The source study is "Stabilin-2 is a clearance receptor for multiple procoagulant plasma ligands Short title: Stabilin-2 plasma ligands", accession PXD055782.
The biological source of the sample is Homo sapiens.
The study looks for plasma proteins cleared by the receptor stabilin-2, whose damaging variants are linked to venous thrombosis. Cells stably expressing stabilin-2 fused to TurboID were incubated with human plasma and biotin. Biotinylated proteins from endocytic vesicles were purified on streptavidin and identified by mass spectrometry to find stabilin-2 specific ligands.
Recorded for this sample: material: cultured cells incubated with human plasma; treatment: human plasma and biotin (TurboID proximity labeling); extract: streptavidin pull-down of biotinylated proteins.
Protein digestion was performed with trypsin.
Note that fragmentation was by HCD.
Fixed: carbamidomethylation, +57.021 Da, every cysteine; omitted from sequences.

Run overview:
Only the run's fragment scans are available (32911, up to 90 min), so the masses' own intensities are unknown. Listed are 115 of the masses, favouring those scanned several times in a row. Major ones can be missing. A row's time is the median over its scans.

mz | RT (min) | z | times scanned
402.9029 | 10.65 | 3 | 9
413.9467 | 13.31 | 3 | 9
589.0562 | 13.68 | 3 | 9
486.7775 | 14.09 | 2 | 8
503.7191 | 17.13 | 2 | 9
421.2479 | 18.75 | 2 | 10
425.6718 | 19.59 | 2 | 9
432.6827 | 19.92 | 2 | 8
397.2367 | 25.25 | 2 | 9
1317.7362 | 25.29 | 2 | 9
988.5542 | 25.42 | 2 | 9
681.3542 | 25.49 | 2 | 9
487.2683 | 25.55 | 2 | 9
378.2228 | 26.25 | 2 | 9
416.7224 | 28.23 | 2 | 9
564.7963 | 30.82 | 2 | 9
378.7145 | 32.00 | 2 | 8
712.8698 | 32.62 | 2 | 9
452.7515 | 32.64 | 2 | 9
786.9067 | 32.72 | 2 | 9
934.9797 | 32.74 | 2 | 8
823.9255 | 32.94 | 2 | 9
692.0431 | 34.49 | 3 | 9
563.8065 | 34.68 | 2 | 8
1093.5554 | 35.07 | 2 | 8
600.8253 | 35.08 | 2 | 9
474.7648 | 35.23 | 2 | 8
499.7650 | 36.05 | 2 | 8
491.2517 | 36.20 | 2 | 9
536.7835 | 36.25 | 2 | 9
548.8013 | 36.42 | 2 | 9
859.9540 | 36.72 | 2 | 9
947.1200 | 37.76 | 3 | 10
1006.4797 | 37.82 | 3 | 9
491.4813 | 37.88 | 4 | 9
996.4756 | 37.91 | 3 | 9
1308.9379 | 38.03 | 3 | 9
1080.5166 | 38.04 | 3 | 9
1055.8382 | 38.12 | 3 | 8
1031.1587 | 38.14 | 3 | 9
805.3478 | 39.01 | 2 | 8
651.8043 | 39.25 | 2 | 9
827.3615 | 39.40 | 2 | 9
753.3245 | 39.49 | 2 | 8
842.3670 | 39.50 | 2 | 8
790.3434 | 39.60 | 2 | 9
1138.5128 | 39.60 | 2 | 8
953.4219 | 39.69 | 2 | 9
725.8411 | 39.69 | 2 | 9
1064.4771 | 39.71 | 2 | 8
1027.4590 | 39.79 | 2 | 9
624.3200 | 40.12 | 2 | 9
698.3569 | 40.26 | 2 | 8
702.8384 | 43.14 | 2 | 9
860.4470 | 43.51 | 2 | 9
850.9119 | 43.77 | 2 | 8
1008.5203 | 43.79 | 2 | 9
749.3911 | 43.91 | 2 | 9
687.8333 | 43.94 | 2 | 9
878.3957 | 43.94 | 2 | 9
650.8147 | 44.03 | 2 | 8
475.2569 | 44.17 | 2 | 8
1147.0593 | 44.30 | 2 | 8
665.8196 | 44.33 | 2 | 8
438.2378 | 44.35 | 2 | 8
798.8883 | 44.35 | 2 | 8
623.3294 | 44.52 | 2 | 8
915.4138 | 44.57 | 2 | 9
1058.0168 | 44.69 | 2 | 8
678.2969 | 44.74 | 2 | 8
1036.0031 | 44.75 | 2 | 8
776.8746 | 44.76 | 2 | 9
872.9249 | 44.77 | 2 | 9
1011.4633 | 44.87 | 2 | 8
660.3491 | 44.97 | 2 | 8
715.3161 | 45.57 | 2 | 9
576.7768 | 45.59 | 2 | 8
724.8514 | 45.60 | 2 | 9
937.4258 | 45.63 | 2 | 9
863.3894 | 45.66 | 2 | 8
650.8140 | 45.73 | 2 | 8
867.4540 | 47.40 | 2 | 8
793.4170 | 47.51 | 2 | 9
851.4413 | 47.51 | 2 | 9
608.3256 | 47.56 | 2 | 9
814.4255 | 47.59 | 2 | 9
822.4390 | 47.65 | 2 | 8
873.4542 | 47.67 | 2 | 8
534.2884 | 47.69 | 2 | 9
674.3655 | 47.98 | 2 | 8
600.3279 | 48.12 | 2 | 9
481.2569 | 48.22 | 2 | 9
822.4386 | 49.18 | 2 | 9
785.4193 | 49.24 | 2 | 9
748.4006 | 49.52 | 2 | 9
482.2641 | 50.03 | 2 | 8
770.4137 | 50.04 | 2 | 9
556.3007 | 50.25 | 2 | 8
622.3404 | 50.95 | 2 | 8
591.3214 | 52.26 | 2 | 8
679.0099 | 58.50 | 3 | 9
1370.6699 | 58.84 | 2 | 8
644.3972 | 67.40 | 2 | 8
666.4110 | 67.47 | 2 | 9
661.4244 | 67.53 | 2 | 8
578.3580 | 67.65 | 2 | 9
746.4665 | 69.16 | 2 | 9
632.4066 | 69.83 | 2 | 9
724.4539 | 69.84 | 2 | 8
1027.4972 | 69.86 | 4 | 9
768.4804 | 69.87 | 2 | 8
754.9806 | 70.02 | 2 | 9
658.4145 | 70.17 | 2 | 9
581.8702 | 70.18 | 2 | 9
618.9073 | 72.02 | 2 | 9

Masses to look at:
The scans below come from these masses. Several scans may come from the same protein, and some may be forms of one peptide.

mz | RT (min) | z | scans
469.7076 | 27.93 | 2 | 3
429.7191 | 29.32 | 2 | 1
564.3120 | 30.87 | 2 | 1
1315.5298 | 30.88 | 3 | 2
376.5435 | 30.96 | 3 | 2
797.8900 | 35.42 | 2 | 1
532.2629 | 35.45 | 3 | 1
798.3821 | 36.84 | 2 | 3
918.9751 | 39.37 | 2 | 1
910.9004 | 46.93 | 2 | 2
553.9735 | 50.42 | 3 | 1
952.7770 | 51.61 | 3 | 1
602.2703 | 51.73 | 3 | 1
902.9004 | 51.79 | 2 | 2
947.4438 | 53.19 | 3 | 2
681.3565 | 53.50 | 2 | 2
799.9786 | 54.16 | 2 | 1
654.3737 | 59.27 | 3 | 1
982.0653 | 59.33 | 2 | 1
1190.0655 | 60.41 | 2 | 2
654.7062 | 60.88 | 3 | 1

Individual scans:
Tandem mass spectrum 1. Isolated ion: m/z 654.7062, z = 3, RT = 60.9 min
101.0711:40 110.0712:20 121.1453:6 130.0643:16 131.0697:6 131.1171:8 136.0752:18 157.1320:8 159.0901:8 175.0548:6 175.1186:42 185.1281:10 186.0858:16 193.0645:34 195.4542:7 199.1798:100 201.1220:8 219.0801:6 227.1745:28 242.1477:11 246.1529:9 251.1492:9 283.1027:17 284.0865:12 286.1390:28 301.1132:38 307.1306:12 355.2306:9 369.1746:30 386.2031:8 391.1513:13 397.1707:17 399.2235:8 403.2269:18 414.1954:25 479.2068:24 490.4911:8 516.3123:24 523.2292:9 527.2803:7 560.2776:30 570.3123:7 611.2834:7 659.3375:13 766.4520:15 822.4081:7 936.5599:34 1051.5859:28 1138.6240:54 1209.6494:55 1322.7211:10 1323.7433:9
Fragment assignments:
175.12  y1
403.23  y3
516.31  y4
766.45  y6
936.56  y8
1051.59  y9
1138.62  y10
1209.65  y11
1322.72  y12
227.17  b2
355.23  b3
527.28  b5
386.20  y3-NH3
199.18  a2
157.13  int(IA-CO)
185.13  int(IA)
186.09  int(QG)
242.15  int(IQ)
251.15  int(LH)
286.14  int(GDI)
301.11  int(QGD)
399.22  int(GDII)
414.20  int(IQGD)
101.07  Q immonium
110.07  H immonium
Candidate sequences:
#1 IIQGDIIASN[Deamidated]GLLHILDR (99%)

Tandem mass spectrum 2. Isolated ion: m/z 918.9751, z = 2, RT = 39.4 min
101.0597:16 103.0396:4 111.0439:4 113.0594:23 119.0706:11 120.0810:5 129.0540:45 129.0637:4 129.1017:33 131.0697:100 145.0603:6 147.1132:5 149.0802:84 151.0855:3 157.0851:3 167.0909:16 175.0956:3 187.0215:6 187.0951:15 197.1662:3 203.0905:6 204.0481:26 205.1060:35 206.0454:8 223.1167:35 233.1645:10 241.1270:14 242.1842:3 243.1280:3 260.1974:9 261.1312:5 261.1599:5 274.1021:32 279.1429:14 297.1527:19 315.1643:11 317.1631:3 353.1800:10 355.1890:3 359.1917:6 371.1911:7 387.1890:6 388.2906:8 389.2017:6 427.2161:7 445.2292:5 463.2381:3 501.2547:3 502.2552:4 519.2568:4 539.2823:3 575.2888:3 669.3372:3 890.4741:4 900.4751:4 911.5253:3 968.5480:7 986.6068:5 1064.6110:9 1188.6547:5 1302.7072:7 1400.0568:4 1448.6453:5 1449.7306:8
Fragment assignments:
147.11  y1
260.20  y2
388.29  y3
986.61  y8
1188.65  y10
1302.71  y11
145.06  b2
274.10  b3
387.19  b4
1448.65  b13
129.10  y1-H2O
242.18  y2-H2O
359.19  a4
120.08  F immonium
Candidate sequences:
#1 SGEIFNSDKDNQIKLK with an M+1 precursor (90%)

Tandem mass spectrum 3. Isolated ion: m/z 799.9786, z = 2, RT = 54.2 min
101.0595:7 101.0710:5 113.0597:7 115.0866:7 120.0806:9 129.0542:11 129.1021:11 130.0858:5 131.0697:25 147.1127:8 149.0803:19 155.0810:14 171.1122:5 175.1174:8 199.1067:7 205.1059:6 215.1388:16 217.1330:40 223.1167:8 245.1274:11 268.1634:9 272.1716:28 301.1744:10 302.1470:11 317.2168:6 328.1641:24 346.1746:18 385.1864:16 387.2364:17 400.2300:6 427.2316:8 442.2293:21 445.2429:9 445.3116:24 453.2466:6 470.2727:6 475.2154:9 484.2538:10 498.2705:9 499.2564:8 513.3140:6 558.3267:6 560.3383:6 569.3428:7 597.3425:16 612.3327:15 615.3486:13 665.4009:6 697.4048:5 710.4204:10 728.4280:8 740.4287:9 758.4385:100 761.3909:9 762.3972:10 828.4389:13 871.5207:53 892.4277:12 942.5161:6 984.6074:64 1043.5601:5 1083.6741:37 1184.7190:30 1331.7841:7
Fragment assignments:
147.11  y1
317.22  y3
445.31  y4
560.34  y5
758.44  y7
871.52  y8
984.61  y9
1083.67  y10
1184.72  y11
1331.78  y12
171.11  b2
268.16  b3
615.35  b6
728.43  b7
129.10  y1-H2O
130.09  y1-NH3
740.43  y7-H2O
498.27  b5-H2O
597.34  b6-H2O
710.42  b7-H2O
155.08  int(GP)
199.11  int(PT)
217.13  int(PF-CO)
245.13  int(PF)
302.15  int(GPF)
328.16  int(PFT-H2O)
346.17  int(PFT)
442.23  int(PTDK)
445.24  int(PFTV)
558.33  int(PFTVL)
612.33  int(PTDKGL)
120.08  F immonium
Candidate sequences:
#1 LGPFTVLLPTDKGLK (99%)

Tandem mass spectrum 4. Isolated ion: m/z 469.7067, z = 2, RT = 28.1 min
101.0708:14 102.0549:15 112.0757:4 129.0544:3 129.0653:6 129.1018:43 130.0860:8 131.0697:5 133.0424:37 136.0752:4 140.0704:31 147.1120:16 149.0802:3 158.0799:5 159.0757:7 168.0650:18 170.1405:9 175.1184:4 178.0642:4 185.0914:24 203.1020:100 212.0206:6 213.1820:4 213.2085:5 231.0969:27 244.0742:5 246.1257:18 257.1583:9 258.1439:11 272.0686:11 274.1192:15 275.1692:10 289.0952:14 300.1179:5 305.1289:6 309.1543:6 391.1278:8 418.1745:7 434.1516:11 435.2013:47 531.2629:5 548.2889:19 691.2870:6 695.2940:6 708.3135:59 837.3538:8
Fragment assignments:
147.11  y1
275.17  y2
435.20  y3
548.29  y4
708.31  y5
837.35  y6
231.10  b2
391.13  b3
129.10  y1-H2O
130.09  y1-NH3
257.16  y2-H2O
258.14  y2-NH3
418.17  y3-NH3
531.26  y4-NH3
691.29  y5-NH3
203.10  a2
246.13  int(CI-CO)
274.12  int(CI)
289.10  int(CQ)
434.15  int(CIC)
101.07  Q immonium
102.05  E immonium
133.04  C(cam) immonium
Candidate sequences:
#1 TECICQK (99%)

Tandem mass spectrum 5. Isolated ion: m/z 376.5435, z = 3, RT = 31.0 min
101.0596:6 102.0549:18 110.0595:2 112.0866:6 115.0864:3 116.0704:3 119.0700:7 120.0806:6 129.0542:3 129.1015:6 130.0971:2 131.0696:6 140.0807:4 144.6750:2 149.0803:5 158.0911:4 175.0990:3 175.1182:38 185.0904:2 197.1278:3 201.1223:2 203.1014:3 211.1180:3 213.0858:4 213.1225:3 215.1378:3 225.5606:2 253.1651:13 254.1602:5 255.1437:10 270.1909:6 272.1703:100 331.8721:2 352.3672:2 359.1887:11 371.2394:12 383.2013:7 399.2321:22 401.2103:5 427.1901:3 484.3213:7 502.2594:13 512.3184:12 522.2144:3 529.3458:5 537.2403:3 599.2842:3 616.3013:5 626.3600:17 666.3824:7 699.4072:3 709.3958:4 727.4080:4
Fragment assignments:
175.12  y1
272.17  y2
401.21  y3
502.26  y4
616.30  y5
270.19  b2
399.23  b3
512.32  b4
626.36  b5
727.41  b6
158.09  y1-NH3
254.16  y2-H2O
255.14  y2-NH3
383.20  y3-H2O
253.17  b2-NH3
709.40  b6-H2O
371.24  a3
484.32  a4
699.41  a6
102.05  E immonium
112.09  R-NH3 immonium
Candidate sequences:
#1 LRELNTEPR (99%)

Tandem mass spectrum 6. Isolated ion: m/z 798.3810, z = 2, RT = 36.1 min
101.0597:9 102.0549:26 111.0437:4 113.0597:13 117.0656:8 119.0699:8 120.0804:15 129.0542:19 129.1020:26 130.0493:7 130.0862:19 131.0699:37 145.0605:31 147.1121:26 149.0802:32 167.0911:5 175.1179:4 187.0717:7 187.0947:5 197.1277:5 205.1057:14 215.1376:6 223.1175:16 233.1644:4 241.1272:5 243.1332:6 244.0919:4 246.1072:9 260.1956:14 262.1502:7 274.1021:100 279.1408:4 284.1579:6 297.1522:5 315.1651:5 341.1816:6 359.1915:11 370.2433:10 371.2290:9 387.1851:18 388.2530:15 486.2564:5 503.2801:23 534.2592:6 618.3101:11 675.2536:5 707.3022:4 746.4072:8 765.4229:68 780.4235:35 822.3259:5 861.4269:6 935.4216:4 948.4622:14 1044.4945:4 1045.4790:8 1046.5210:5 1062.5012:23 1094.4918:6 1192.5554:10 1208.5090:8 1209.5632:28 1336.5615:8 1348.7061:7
Fragment assignments:
147.11  y1
260.20  y2
388.25  y3
503.28  y4
618.31  y5
746.41  y6
861.43  y7
948.46  y8
1062.50  y9
1209.56  y10
145.06  b2
274.10  b3
387.19  b4
534.26  b5
1208.51  b11
1336.56  b12
129.10  y1-H2O
130.09  y1-NH3
370.24  y3-H2O
371.23  y3-NH3
486.26  y4-NH3
1044.49  y9-H2O
1045.48  y9-NH3
1192.56  y10-NH3
117.07  a2
246.11  a3
359.19  a4
187.07  int(GE)
215.14  int(EI-CO)
243.13  int(EI)
244.09  int(N[Deamidated]Q)
102.05  E immonium
120.08  F immonium
Candidate sequences:
#1 SGEIFNSDKDN[Deamidated]QIK (99%)

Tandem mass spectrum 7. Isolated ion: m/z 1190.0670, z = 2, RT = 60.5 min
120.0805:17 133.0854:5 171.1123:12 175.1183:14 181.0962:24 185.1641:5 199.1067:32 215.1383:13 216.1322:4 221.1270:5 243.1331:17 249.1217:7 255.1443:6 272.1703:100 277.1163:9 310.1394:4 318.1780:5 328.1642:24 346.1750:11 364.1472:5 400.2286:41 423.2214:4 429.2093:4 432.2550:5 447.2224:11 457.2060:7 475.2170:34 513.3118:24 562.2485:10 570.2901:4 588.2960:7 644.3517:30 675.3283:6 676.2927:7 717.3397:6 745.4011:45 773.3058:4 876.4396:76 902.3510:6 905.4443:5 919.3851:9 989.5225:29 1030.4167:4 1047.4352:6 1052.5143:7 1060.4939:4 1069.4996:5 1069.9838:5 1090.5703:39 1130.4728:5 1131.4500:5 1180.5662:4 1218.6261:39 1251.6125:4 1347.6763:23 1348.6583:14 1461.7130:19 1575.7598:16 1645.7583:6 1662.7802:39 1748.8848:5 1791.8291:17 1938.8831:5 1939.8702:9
Fragment assignments:
175.12  y1
272.17  y2
400.23  y3
513.31  y4
644.35  y5
745.40  y6
876.44  y7
989.52  y8
1090.57  y9
1218.63  y10
1347.68  y11
1461.71  y12
1575.76  y13
1662.78  y14
1791.83  y15
1938.88  y16
243.13  b2
588.30  b5
717.34  b6
255.14  y2-NH3
1645.76  y14-NH3
1060.49  y18-NH3(2+)
423.22  b4-H2O
570.29  b5-H2O
215.14  a2
171.11  int(PT-CO)
181.10  int(PT-H2O)
199.11  int(PT)
221.13  int(TF-CO)
249.12  int(TF)
277.12  int(FE)
328.16  int(PTF-H2O)
346.18  int(PTF)
364.15  int(FES)
447.22  int(TIMT)
475.22  int(EPTF)
562.25  int(PTFES)
676.29  int(PTFESN)
120.08  F immonium
1939.87  y16+i
Candidate sequences:
#1 LEPTFESNNEQTIMTMLQPR (99%)

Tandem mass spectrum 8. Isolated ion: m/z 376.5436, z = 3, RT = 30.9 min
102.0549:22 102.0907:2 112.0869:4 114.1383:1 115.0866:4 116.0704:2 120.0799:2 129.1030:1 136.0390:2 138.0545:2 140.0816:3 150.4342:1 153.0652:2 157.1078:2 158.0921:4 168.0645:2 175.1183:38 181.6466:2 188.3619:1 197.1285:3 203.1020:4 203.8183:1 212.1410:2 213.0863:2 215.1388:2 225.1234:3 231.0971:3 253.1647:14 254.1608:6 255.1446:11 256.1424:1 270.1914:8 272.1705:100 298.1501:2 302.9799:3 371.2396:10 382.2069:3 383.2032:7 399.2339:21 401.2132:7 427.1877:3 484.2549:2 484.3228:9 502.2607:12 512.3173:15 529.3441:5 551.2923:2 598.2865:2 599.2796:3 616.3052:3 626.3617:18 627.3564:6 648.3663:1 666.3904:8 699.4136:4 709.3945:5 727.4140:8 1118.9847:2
Same precursor as scan 5 and at about the same time. The peaks in common include scan 5's b4, b5, b6, y1, y2, y3, y4 and y5.
Fragment assignments:
175.12  y1
272.17  y2
401.21  y3
502.26  y4
616.31  y5
270.19  b2
399.23  b3
512.32  b4
626.36  b5
727.41  b6
157.11  y1-H2O
158.09  y1-NH3
254.16  y2-H2O
255.14  y2-NH3
383.20  y3-H2O
484.25  y4-H2O
598.29  y5-H2O
599.28  y5-NH3
253.16  b2-NH3
382.21  b3-NH3
709.39  b6-H2O
371.24  a3
484.32  a4
699.41  a6
203.10  int(TE-CO)
213.09  int(TE-H2O)
231.10  int(TE)
102.05  E immonium
112.09  R-NH3 immonium
Candidate sequences:
#1 LRELNTEPR (99%)

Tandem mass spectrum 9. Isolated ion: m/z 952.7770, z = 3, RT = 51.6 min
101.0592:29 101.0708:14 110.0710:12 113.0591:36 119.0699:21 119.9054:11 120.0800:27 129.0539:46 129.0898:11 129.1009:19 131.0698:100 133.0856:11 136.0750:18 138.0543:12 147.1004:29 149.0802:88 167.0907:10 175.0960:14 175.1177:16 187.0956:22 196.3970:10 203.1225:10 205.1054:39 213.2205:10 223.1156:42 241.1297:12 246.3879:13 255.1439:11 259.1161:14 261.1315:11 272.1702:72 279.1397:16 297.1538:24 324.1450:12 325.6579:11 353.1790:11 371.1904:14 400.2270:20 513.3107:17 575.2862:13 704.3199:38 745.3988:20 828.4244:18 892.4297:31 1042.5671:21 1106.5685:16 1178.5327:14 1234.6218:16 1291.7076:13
Compared with scan 7, the neutral mass is about 477.19 Da heavier. Shared peaks include scan 7's y1, y2, y3, y4 and y6.
Fragment assignments:
175.12  y1
272.17  y2
400.23  y3
513.31  y4
745.40  y6
892.43  y7
1106.57  y9
1234.62  y10
575.29  b5
704.32  b6
1178.53  b10
255.14  y2-NH3
1042.57  y9-CH4SO
279.14  b5-H2O(2+)
101.07  Q immonium
120.08  F immonium
Candidate sequences:
#1 AM[Oxidation]DKLEPTFESNNEQTIM[Oxidation]TMLQPR (90%)

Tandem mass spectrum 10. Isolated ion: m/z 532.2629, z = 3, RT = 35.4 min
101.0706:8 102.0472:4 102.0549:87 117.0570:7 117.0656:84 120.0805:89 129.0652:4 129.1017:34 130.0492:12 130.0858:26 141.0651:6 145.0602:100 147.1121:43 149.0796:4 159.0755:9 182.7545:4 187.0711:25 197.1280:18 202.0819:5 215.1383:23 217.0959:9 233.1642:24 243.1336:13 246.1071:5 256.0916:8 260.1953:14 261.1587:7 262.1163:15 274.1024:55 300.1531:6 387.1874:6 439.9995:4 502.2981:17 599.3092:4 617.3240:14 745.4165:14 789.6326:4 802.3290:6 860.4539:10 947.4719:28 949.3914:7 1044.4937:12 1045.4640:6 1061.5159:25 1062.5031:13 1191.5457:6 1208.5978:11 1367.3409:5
Compared with scan 6, this peptide measures about 0.98 Da lighter. Shared peaks include that scan's b2, b3, b4, y1 and y2. Moved by the same mass: scan 6's y4 to 502.30, y5 to 617.32, y6 to 745.42, y7 to 860.45, y8 to 947.47.
Fragment assignments:
147.11  y1
260.20  y2
502.30  y4
617.32  y5
745.42  y6
860.45  y7
947.47  y8
1061.52  y9
1208.60  y10
145.06  b2
274.10  b3
387.19  b4
129.10  y1-H2O
130.09  y1-NH3
599.31  y5-H2O
1044.49  y9-NH3
1191.55  y10-NH3
256.09  b3-H2O
117.07  a2
246.11  a3
159.08  int(GE-CO)
187.07  int(GE)
202.08  int(NS)
215.14  int(EI-CO)
233.16  int(IF-CO)
243.13  int(EI)
261.16  int(IF)
262.12  int(FN)
300.15  int(GEI)
101.07  Q immonium
102.05  E immonium
120.08  F immonium
Candidate sequences:
#1 SGEIFNSDKDNQIK (99%)

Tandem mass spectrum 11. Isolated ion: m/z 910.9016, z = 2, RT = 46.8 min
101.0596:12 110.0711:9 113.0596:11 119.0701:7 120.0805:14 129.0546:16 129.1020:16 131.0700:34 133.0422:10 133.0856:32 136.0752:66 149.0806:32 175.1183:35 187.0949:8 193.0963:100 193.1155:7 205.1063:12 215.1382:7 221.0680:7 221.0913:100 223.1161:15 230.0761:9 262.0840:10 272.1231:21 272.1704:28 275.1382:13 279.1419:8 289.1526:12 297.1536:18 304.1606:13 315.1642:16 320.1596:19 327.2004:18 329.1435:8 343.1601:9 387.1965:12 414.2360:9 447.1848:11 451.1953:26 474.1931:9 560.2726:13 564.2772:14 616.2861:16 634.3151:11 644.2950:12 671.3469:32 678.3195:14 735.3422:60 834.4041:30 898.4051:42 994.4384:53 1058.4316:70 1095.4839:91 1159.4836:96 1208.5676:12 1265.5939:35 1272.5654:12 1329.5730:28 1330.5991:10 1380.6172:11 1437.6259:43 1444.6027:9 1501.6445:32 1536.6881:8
Fragment assignments:
175.12  y1
304.16  y2
451.20  y3
564.28  y4
678.32  y5
735.34  y6
898.41  y7
1058.43  y8
1159.48  y9
1272.57  y10
1444.60  y12
1501.64  y13
221.09  b2
320.16  b3
387.20  y3-CH4SO
671.35  y6-CH4SO
834.40  y7-CH4SO
994.44  y8-CH4SO
1095.48  y9-CH4SO
1208.57  y10-CH4SO
1265.59  y11-CH4SO
1380.62  y12-CH4SO
474.19  b5-H2O
644.30  b7-H2O
193.10  a2
215.14  int(LT)
230.08  int(GDG)
262.08  int(TC)
272.12  int(VGD)
329.14  int(VGDG)
343.16  int(GDGL)
133.04  C(cam) immonium
136.08  Y immonium
Candidate sequences:
#1 GYVGDGLTCYGNIM[Oxidation]ER (99%)

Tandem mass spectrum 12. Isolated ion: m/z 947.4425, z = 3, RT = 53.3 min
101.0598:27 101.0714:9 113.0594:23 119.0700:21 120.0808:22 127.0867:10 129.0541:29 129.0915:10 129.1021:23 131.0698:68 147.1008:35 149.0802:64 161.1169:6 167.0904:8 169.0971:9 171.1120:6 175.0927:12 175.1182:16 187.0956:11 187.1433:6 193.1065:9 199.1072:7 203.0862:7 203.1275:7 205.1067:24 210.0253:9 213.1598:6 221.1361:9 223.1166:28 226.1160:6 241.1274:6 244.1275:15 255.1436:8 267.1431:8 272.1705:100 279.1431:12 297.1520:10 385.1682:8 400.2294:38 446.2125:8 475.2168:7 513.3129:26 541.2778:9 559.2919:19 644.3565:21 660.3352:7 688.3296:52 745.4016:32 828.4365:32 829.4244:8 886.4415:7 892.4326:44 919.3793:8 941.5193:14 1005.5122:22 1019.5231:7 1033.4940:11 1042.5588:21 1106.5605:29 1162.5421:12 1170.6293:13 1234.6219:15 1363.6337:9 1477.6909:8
Compared with scan 9, the neutral mass is about 16.00 Da lighter. The peaks in common include that scan's y1, y2, y3, y4, y6, y7, y9 and y10. Moved by the same mass: scan 9's b5 to 559.29, b6 to 688.33, b10 to 1162.54.
Fragment assignments:
175.12  y1
272.17  y2
400.23  y3
513.31  y4
644.36  y5
745.40  y6
892.43  y7
1005.51  y8
1106.56  y9
1234.62  y10
203.09  b2
446.21  b4
559.29  b5
688.33  b6
886.44  b8
1033.49  b9
1162.54  b10
1363.63  b12
1477.69  b13
255.14  y2-NH3
828.44  y7-CH4SO
941.52  y8-CH4SO
1170.63  y10-CH4SO
541.28  b5-H2O
175.09  a2
660.34  a6
171.11  int(PT-CO)
199.11  int(PT)
226.12  int(QP)
244.13  int(DK)
475.22  int(EPTF)
101.07  Q immonium
120.08  F immonium
Candidate sequences:
#1 AMDKLEPTFESNNEQTIM[Oxidation]TMLQPR (99%)

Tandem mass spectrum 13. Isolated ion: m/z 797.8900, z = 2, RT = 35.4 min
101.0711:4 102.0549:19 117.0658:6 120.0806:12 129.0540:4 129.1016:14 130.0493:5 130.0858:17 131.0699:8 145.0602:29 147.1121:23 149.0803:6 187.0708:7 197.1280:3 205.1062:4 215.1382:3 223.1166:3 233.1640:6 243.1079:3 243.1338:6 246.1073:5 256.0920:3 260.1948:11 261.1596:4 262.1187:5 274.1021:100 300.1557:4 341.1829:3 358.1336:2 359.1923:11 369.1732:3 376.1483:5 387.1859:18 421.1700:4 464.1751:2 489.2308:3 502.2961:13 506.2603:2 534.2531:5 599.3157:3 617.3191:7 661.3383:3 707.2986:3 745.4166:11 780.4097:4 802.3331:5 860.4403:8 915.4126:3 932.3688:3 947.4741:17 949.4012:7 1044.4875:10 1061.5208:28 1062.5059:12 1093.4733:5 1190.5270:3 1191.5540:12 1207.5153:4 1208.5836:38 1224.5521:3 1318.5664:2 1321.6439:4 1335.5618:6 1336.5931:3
Same neutral mass as scan 10, at another charge and at about the same time. Recurring here: that scan's y2, y4, y5, y6, y7, y8, y9 and y10.
Fragment assignments:
147.11  y1
260.19  y2
502.30  y4
617.32  y5
745.42  y6
860.44  y7
947.47  y8
1061.52  y9
1208.58  y10
661.34  y11(2+)
145.06  b2
274.10  b3
387.19  b4
534.25  b5
1093.47  b10
1207.52  b11
129.10  y1-H2O
130.09  y1-NH3
599.32  y5-H2O
1044.49  y9-NH3
1191.55  y10-NH3
256.09  b3-H2O
369.17  b4-H2O
117.07  a2
246.11  a3
359.19  a4
506.26  a5
187.07  int(GE)
215.14  int(EI-CO)
233.16  int(IF-CO)
243.11  int(NQ)
243.13  int(EI)
261.16  int(IF)
262.12  int(FN)
300.16  int(GEI)
358.13  int(DNQ)
464.18  int(FNSD)
101.07  Q immonium
102.05  E immonium
120.08  F immonium
Candidate sequences:
#1 SGEIFNSDKDNQIK (99%)

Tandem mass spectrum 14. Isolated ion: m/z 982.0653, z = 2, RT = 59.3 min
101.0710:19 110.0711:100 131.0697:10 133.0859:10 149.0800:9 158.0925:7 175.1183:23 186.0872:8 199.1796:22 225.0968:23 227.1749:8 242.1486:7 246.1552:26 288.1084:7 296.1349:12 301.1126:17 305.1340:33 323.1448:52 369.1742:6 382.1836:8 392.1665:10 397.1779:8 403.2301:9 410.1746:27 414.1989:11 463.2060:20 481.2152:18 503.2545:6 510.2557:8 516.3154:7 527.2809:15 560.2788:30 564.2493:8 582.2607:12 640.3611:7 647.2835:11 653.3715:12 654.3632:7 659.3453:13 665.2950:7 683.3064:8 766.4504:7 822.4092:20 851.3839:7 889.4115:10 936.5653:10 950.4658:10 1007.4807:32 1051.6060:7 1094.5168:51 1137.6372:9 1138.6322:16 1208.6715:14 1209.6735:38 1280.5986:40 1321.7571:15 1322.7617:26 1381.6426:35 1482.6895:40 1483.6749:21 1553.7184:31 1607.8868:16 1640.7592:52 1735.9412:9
Fragment assignments:
175.12  y1
403.23  y3
516.32  y4
653.37  y5
766.45  y6
936.57  y8
1137.64  y10
1208.67  y11
1321.76  y12
227.17  b2
527.28  b5
640.36  b6
158.09  y1-NH3
510.26  b5-NH3
199.18  a2
301.11  int(QGD)
414.20  int(IQGD)
101.07  Q immonium
110.07  H immonium
1138.63  y10+i
1209.67  y11+i
1322.76  y12+i
Candidate sequences:
#1 IIQGDIIASNGLLHILDR with an M+2 precursor (90%)
#2 IIQGDIIASN[Deamidated]GLLHILDR with an M+1 precursor (10%)

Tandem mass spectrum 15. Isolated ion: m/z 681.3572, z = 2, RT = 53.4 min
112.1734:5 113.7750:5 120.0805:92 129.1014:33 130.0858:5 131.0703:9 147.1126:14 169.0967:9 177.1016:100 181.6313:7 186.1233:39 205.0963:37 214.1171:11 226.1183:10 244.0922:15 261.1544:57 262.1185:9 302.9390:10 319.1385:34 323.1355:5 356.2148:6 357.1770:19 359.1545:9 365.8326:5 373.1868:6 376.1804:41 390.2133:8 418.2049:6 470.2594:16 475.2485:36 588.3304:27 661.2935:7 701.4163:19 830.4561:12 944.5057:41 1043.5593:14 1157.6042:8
Fragment assignments:
147.11  y1
261.15  y2
376.18  y3
475.25  y4
588.33  y5
701.42  y6
830.46  y7
944.51  y8
1043.56  y9
1157.60  y10
205.10  b2
319.14  b3
418.20  b4
661.29  b6
129.10  y1-H2O
130.09  y1-NH3
359.15  y3-NH3
177.10  a2
390.21  a4
186.12  int(NV-CO)
214.12  int(NV)
244.09  int(NE)
262.12  int(FN)
356.21  int(ELL)
357.18  int(NEL)
470.26  int(NELL)
120.08  F immonium
Candidate sequences:
#1 GFNVNELLVDNK (99%)

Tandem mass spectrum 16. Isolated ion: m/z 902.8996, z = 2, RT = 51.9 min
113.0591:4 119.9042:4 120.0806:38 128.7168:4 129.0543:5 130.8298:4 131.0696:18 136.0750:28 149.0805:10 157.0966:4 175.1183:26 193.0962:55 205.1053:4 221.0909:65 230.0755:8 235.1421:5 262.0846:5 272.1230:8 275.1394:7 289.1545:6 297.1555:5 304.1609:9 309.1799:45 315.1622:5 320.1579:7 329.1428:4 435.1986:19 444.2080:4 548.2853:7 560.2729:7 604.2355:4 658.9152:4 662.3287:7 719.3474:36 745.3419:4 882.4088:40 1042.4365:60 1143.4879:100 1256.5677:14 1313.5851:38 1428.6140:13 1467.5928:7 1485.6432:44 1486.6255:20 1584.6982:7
Compared with scan 11, the neutral mass is about 16.00 Da lighter. Recurring here: scan 11's b2, b3, y1 and y2. Shifted by that mass: that scan's y3 to 435.20, y4 to 548.29, y5 to 662.33, y6 to 719.35, y7 to 882.41.
Fragment assignments:
175.12  y1
304.16  y2
435.20  y3
548.29  y4
662.33  y5
719.35  y6
882.41  y7
1042.44  y8
1256.57  y10
1313.59  y11
1428.61  y12
1485.64  y13
1584.70  y14
221.09  b2
320.16  b3
1143.49  b11
745.34  b8-H2O
193.10  a2
157.10  int(VG)
230.08  int(GDG)
262.08  int(TC)
272.12  int(VGD)
329.14  int(VGDG)
136.08  Y immonium
Candidate sequences:
#1 GYVGDGLTCYGNIMER (99%)

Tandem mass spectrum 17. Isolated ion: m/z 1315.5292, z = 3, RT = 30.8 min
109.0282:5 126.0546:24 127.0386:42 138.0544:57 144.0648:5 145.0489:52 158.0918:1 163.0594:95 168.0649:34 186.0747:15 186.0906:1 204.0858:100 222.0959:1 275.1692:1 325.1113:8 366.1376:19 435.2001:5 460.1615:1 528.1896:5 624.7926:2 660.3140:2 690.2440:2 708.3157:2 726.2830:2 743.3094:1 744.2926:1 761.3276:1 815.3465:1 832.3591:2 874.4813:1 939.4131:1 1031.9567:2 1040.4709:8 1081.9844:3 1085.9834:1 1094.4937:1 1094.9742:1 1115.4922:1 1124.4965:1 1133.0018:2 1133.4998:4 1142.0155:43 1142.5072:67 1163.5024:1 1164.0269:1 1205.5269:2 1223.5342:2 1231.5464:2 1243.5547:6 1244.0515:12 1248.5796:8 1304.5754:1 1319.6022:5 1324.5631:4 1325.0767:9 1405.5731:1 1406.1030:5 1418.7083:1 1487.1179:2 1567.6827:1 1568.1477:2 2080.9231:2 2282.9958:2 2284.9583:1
Fragment assignments:
275.17  y2
435.20  y3
708.32  y5
1094.49  y8
1248.58  y10
624.79  y10(2+)
1319.60  y11
660.31  y11(2+)
1418.71  y12
186.09  b2
460.16  b4
761.33  b7
832.36  b8
1133.50  y9-H2O
1231.55  y10-NH3
939.41  y16-NH3(2+)
743.31  b7-H2O
744.29  b7-NH3
815.35  b8-NH3
158.09  a2
138.05  oxonium HexNAc fragment
144.06  oxonium HexNAc fragment
168.06  oxonium HexNAc-2H2O
186.07  oxonium HexNAc-H2O
204.09  oxonium HexNAc
366.14  oxonium HexHexNAc
528.19  oxonium Hex2HexNAc
1040.47  Y0(2+)
1142.02  Y1(2+)
1243.55  Y2(2+)
1324.56  Y3(2+)
2283.00  Y1
1142.51  Y1(2+)+i
1244.05  Y2(2+)+i
Candidate sequences:
#1 NAN[Glycan:HexNAc2Hex9]CTTVAPGRTECICQK (90%)

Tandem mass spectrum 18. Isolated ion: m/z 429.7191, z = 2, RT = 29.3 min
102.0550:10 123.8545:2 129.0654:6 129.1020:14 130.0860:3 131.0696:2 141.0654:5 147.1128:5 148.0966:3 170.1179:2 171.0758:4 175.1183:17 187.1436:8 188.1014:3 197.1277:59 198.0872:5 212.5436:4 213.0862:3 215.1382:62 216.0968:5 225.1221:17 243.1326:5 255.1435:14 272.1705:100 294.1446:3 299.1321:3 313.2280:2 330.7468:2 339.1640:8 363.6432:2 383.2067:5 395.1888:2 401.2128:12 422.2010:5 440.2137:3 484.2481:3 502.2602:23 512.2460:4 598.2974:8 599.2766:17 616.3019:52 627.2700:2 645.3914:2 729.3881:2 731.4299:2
Compared with scan 5, this peptide measures about 269.19 Da lighter. Shared peaks include that scan's y1, y2, y3, y4 and y5. Shifted by that mass: that scan's b4 to 243.13 (b2 here).
Fragment assignments:
175.12  y1
272.17  y2
401.21  y3
502.26  y4
616.30  y5
729.39  y6
243.13  b2
255.14  y2-NH3
383.21  y3-H2O
484.25  y4-H2O
598.30  y5-H2O
599.28  y5-NH3
225.12  b2-H2O
339.16  b3-H2O
440.21  b4-H2O
102.06  a1
215.14  a2
188.10  int(NT-CO)
198.09  int(NT-H2O)
216.10  int(NT)
Candidate sequences:
#1 ELNTEPR (99%)

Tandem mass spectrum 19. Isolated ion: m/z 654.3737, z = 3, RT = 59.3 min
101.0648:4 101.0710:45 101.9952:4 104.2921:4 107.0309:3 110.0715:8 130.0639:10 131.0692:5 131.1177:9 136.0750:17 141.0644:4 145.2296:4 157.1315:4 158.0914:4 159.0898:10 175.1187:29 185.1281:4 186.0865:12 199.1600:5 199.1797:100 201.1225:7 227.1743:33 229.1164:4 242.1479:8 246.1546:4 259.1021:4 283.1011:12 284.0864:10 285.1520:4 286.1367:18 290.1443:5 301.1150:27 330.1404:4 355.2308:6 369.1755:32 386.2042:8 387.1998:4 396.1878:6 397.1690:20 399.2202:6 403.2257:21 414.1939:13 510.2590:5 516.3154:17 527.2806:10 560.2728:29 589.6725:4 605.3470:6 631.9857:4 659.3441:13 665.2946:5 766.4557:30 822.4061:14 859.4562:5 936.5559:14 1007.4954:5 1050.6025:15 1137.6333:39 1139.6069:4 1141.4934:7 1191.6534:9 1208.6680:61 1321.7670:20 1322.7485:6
Against scan 1, the neutral mass is about 1.00 Da lighter. Shared peaks include that scan's b2, b3, b5, y1, y3, y4, y6 and y8. Shifted by that mass: that scan's y9 to 1050.60, y10 to 1137.63, y11 to 1208.67.
Fragment assignments:
175.12  y1
290.14  y2
403.23  y3
516.32  y4
766.46  y6
936.56  y8
1050.60  y9
1137.63  y10
1208.67  y11
1321.77  y12
227.17  b2
355.23  b3
527.28  b5
158.09  y1-NH3
386.20  y3-NH3
1191.65  y11-NH3
859.46  y16-NH3(2+)
510.26  b5-NH3
199.18  a2
157.13  int(IA-CO)
185.13  int(IA)
201.12  int(DI-CO)
229.12  int(DI)
242.15  int(IQ)
259.10  int(SNG)
285.15  int(NGL)
286.14  int(GDI)
301.12  int(QGD)
330.14  int(ASNG)
399.22  int(GDII)
414.19  int(IQGD)
101.07  Q immonium
110.07  H immonium
Candidate sequences:
#1 IIQGDIIASNGLLHILDR (90%)
Likely co-fragmented peptide: NAHSATTWSGQYVGGAEAR, charge 3, m/z 654.97; its peaks: b2 186.09, y2 246.15, y6 560.27, y7 659.34, y8 822.41, b11 1141.49

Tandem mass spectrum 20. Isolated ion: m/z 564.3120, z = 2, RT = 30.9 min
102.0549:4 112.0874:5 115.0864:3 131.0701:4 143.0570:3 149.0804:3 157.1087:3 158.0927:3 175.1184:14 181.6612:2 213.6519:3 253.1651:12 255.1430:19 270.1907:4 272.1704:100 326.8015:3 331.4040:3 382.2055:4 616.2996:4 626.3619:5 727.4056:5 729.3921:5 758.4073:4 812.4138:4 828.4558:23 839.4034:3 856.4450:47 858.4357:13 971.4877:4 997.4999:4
Same neutral mass as scan 8, in a different charge state and at about the same time. Shared peaks include scan 8's b2, b5, b6, y1, y2 and y5.
Fragment assignments:
175.12  y1
272.17  y2
616.30  y5
729.39  y6
858.44  y7
270.19  b2
626.36  b5
727.41  b6
856.45  b7
157.11  y1-H2O
158.09  y1-NH3
255.14  y2-NH3
997.50  y8-NH3
253.17  b2-NH3
382.21  b3-NH3
828.46  a7
102.05  E immonium
112.09  R-NH3 immonium
Candidate sequences:
#1 LRELNTEPR (99%)

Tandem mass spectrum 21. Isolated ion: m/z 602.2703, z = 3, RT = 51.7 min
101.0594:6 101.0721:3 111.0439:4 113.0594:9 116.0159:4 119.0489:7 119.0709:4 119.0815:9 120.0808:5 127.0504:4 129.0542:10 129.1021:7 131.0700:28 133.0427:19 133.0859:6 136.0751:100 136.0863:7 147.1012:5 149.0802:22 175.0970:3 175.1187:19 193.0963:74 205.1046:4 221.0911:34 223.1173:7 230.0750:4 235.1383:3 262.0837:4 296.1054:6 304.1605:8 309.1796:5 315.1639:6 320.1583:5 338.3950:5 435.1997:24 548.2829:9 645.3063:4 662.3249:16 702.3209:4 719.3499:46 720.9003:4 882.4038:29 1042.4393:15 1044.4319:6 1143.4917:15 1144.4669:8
The same neutral mass as scan 16, in a different charge state and at about the same time. Shared peaks include scan 16's b3, y1, y2, y3, y4, y6, y7 and y8.
Fragment assignments:
175.12  y1
304.16  y2
435.20  y3
548.28  y4
719.35  y6
882.40  y7
1042.44  y8
221.09  b2
320.16  b3
645.31  y5-NH3
702.32  y6-NH3
193.10  a2
230.08  int(GDG)
262.08  int(TC)
133.04  C(cam) immonium
136.08  Y immonium
Candidate sequences:
#1 GYVGDGLTCYGNIMER (99%)

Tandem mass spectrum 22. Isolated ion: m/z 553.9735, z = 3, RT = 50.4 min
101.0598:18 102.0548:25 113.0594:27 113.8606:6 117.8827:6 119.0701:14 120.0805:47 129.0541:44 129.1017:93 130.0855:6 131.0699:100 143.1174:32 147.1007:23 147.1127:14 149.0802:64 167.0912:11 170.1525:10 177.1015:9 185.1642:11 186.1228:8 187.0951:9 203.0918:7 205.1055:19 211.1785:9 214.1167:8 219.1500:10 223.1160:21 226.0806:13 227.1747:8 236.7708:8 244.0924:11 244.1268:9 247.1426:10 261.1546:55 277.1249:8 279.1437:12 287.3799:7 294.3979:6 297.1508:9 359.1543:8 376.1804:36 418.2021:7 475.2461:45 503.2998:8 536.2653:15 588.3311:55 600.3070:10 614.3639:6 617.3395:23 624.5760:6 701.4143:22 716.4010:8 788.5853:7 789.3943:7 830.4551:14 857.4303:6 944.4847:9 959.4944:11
Relative to scan 15, this peptide measures about 298.20 Da heavier. Recurring here: scan 15's y1, y2, y3, y4, y5 and y6. Shifted by that mass: that scan's b2 to 503.30 (b5 here), b3 to 617.34 (b6 here), b4 to 716.40 (b7 here), b6 to 959.49 (b9 here).
Fragment assignments:
147.11  y1
261.15  y2
376.18  y3
475.25  y4
588.33  y5
701.41  y6
503.30  b5
617.34  b6
716.40  b7
830.46  b8
959.49  b9
129.10  y1-H2O
130.09  y1-NH3
244.13  y2-NH3
359.15  y3-NH3
600.31  b6-NH3
143.12  a2
102.05  E immonium
120.08  F immonium
Candidate sequences:
#1 GLKGFNVNELLVDNK (99%)

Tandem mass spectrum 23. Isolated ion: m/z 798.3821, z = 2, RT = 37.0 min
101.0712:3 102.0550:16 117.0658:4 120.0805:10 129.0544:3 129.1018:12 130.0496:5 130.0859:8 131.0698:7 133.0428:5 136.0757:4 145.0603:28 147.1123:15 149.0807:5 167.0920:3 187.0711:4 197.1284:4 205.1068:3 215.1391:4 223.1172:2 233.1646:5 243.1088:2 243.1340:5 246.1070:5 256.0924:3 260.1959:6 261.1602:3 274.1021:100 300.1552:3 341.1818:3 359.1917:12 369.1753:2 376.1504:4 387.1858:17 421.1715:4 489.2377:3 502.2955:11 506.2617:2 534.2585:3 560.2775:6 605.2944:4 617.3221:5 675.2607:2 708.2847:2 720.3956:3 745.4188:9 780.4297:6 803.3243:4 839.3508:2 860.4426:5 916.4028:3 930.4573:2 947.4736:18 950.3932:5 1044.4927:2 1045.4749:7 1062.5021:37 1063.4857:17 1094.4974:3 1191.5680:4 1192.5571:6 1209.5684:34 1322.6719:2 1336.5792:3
The same precursor as scan 6. A modification may sit on another residue here, which would move the fragments between the two sites. Recurring here: scan 6's b2, b3, b4, b5, y1, y2, y9 and y10.
Fragment assignments:
147.11  y1
260.20  y2
502.30  y4
617.32  y5
745.42  y6
860.44  y7
947.47  y8
1062.50  y9
1209.57  y10
605.29  y10(2+)
145.06  b2
274.10  b3
387.19  b4
534.26  b5
129.10  y1-H2O
130.09  y1-NH3
930.46  y8-NH3
1044.49  y9-H2O
1045.47  y9-NH3
1191.57  y10-H2O
256.09  b3-H2O
369.18  b4-H2O
117.07  a2
246.11  a3
359.19  a4
506.26  a5
187.07  int(GE)
215.14  int(EI-CO)
233.16  int(IF-CO)
243.11  int(NQ)
243.13  int(EI)
261.16  int(IF)
300.16  int(GEI)
101.07  Q immonium
102.06  E immonium
120.08  F immonium
Candidate sequences:
#1 SGEIFN[Deamidated]SDKDNQIK (99%)

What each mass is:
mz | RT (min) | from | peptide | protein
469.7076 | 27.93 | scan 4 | TECICQK | STAB2
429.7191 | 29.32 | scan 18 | ELNTEPR | STAB2
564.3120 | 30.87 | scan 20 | LRELNTEPR | STAB2
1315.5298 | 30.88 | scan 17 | NAN[Glycan:HexNAc2Hex9]CTTVAPGRTECICQK | STAB2
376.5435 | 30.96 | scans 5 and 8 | LRELNTEPR | STAB2
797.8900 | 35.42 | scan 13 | SGEIFNSDKDNQIK | STAB2
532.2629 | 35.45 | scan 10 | SGEIFNSDKDNQIK | STAB2
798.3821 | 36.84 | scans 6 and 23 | SGEIFNSDKDN[Deamidated]QIK | STAB2
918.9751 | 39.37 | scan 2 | SGEIFNSDKDNQIKLK with an M+1 precursor | STAB2
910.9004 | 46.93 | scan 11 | GYVGDGLTCYGNIM[Oxidation]ER | STAB2
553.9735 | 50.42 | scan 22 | GLKGFNVNELLVDNK | STAB2
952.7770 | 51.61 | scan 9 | AM[Oxidation]DKLEPTFESNNEQTIM[Oxidation]TMLQPR | STAB2
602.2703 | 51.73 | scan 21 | GYVGDGLTCYGNIMER | STAB2
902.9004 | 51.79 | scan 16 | GYVGDGLTCYGNIMER | STAB2
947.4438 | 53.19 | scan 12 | AMDKLEPTFESNNEQTIM[Oxidation]TMLQPR | STAB2
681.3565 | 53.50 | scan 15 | GFNVNELLVDNK | STAB2
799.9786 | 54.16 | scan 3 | LGPFTVLLPTDKGLK | STAB2
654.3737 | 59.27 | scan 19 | IIQGDIIASNGLLHILDR | STAB2
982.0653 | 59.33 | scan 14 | IIQGDIIASNGLLHILDR with an M+2 precursor | STAB2
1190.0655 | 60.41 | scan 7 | LEPTFESNNEQTIMTMLQPR | STAB2
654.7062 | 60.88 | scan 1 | IIQGDIIASN[Deamidated]GLLHILDR | STAB2

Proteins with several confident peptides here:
- Scans 1, 2, 3, 4, 5, 6, 7, 8, 9, 10, 11, 12, 13, 14, 15, 16, 17, 18, 19, 20, 21, 22 and 23: 13 peptides of Stabilin-2 (STAB2, Q8WWQ8). These scans cover residues 335-377, 402-428, 461-476 and 486-527 of its 2551 residues.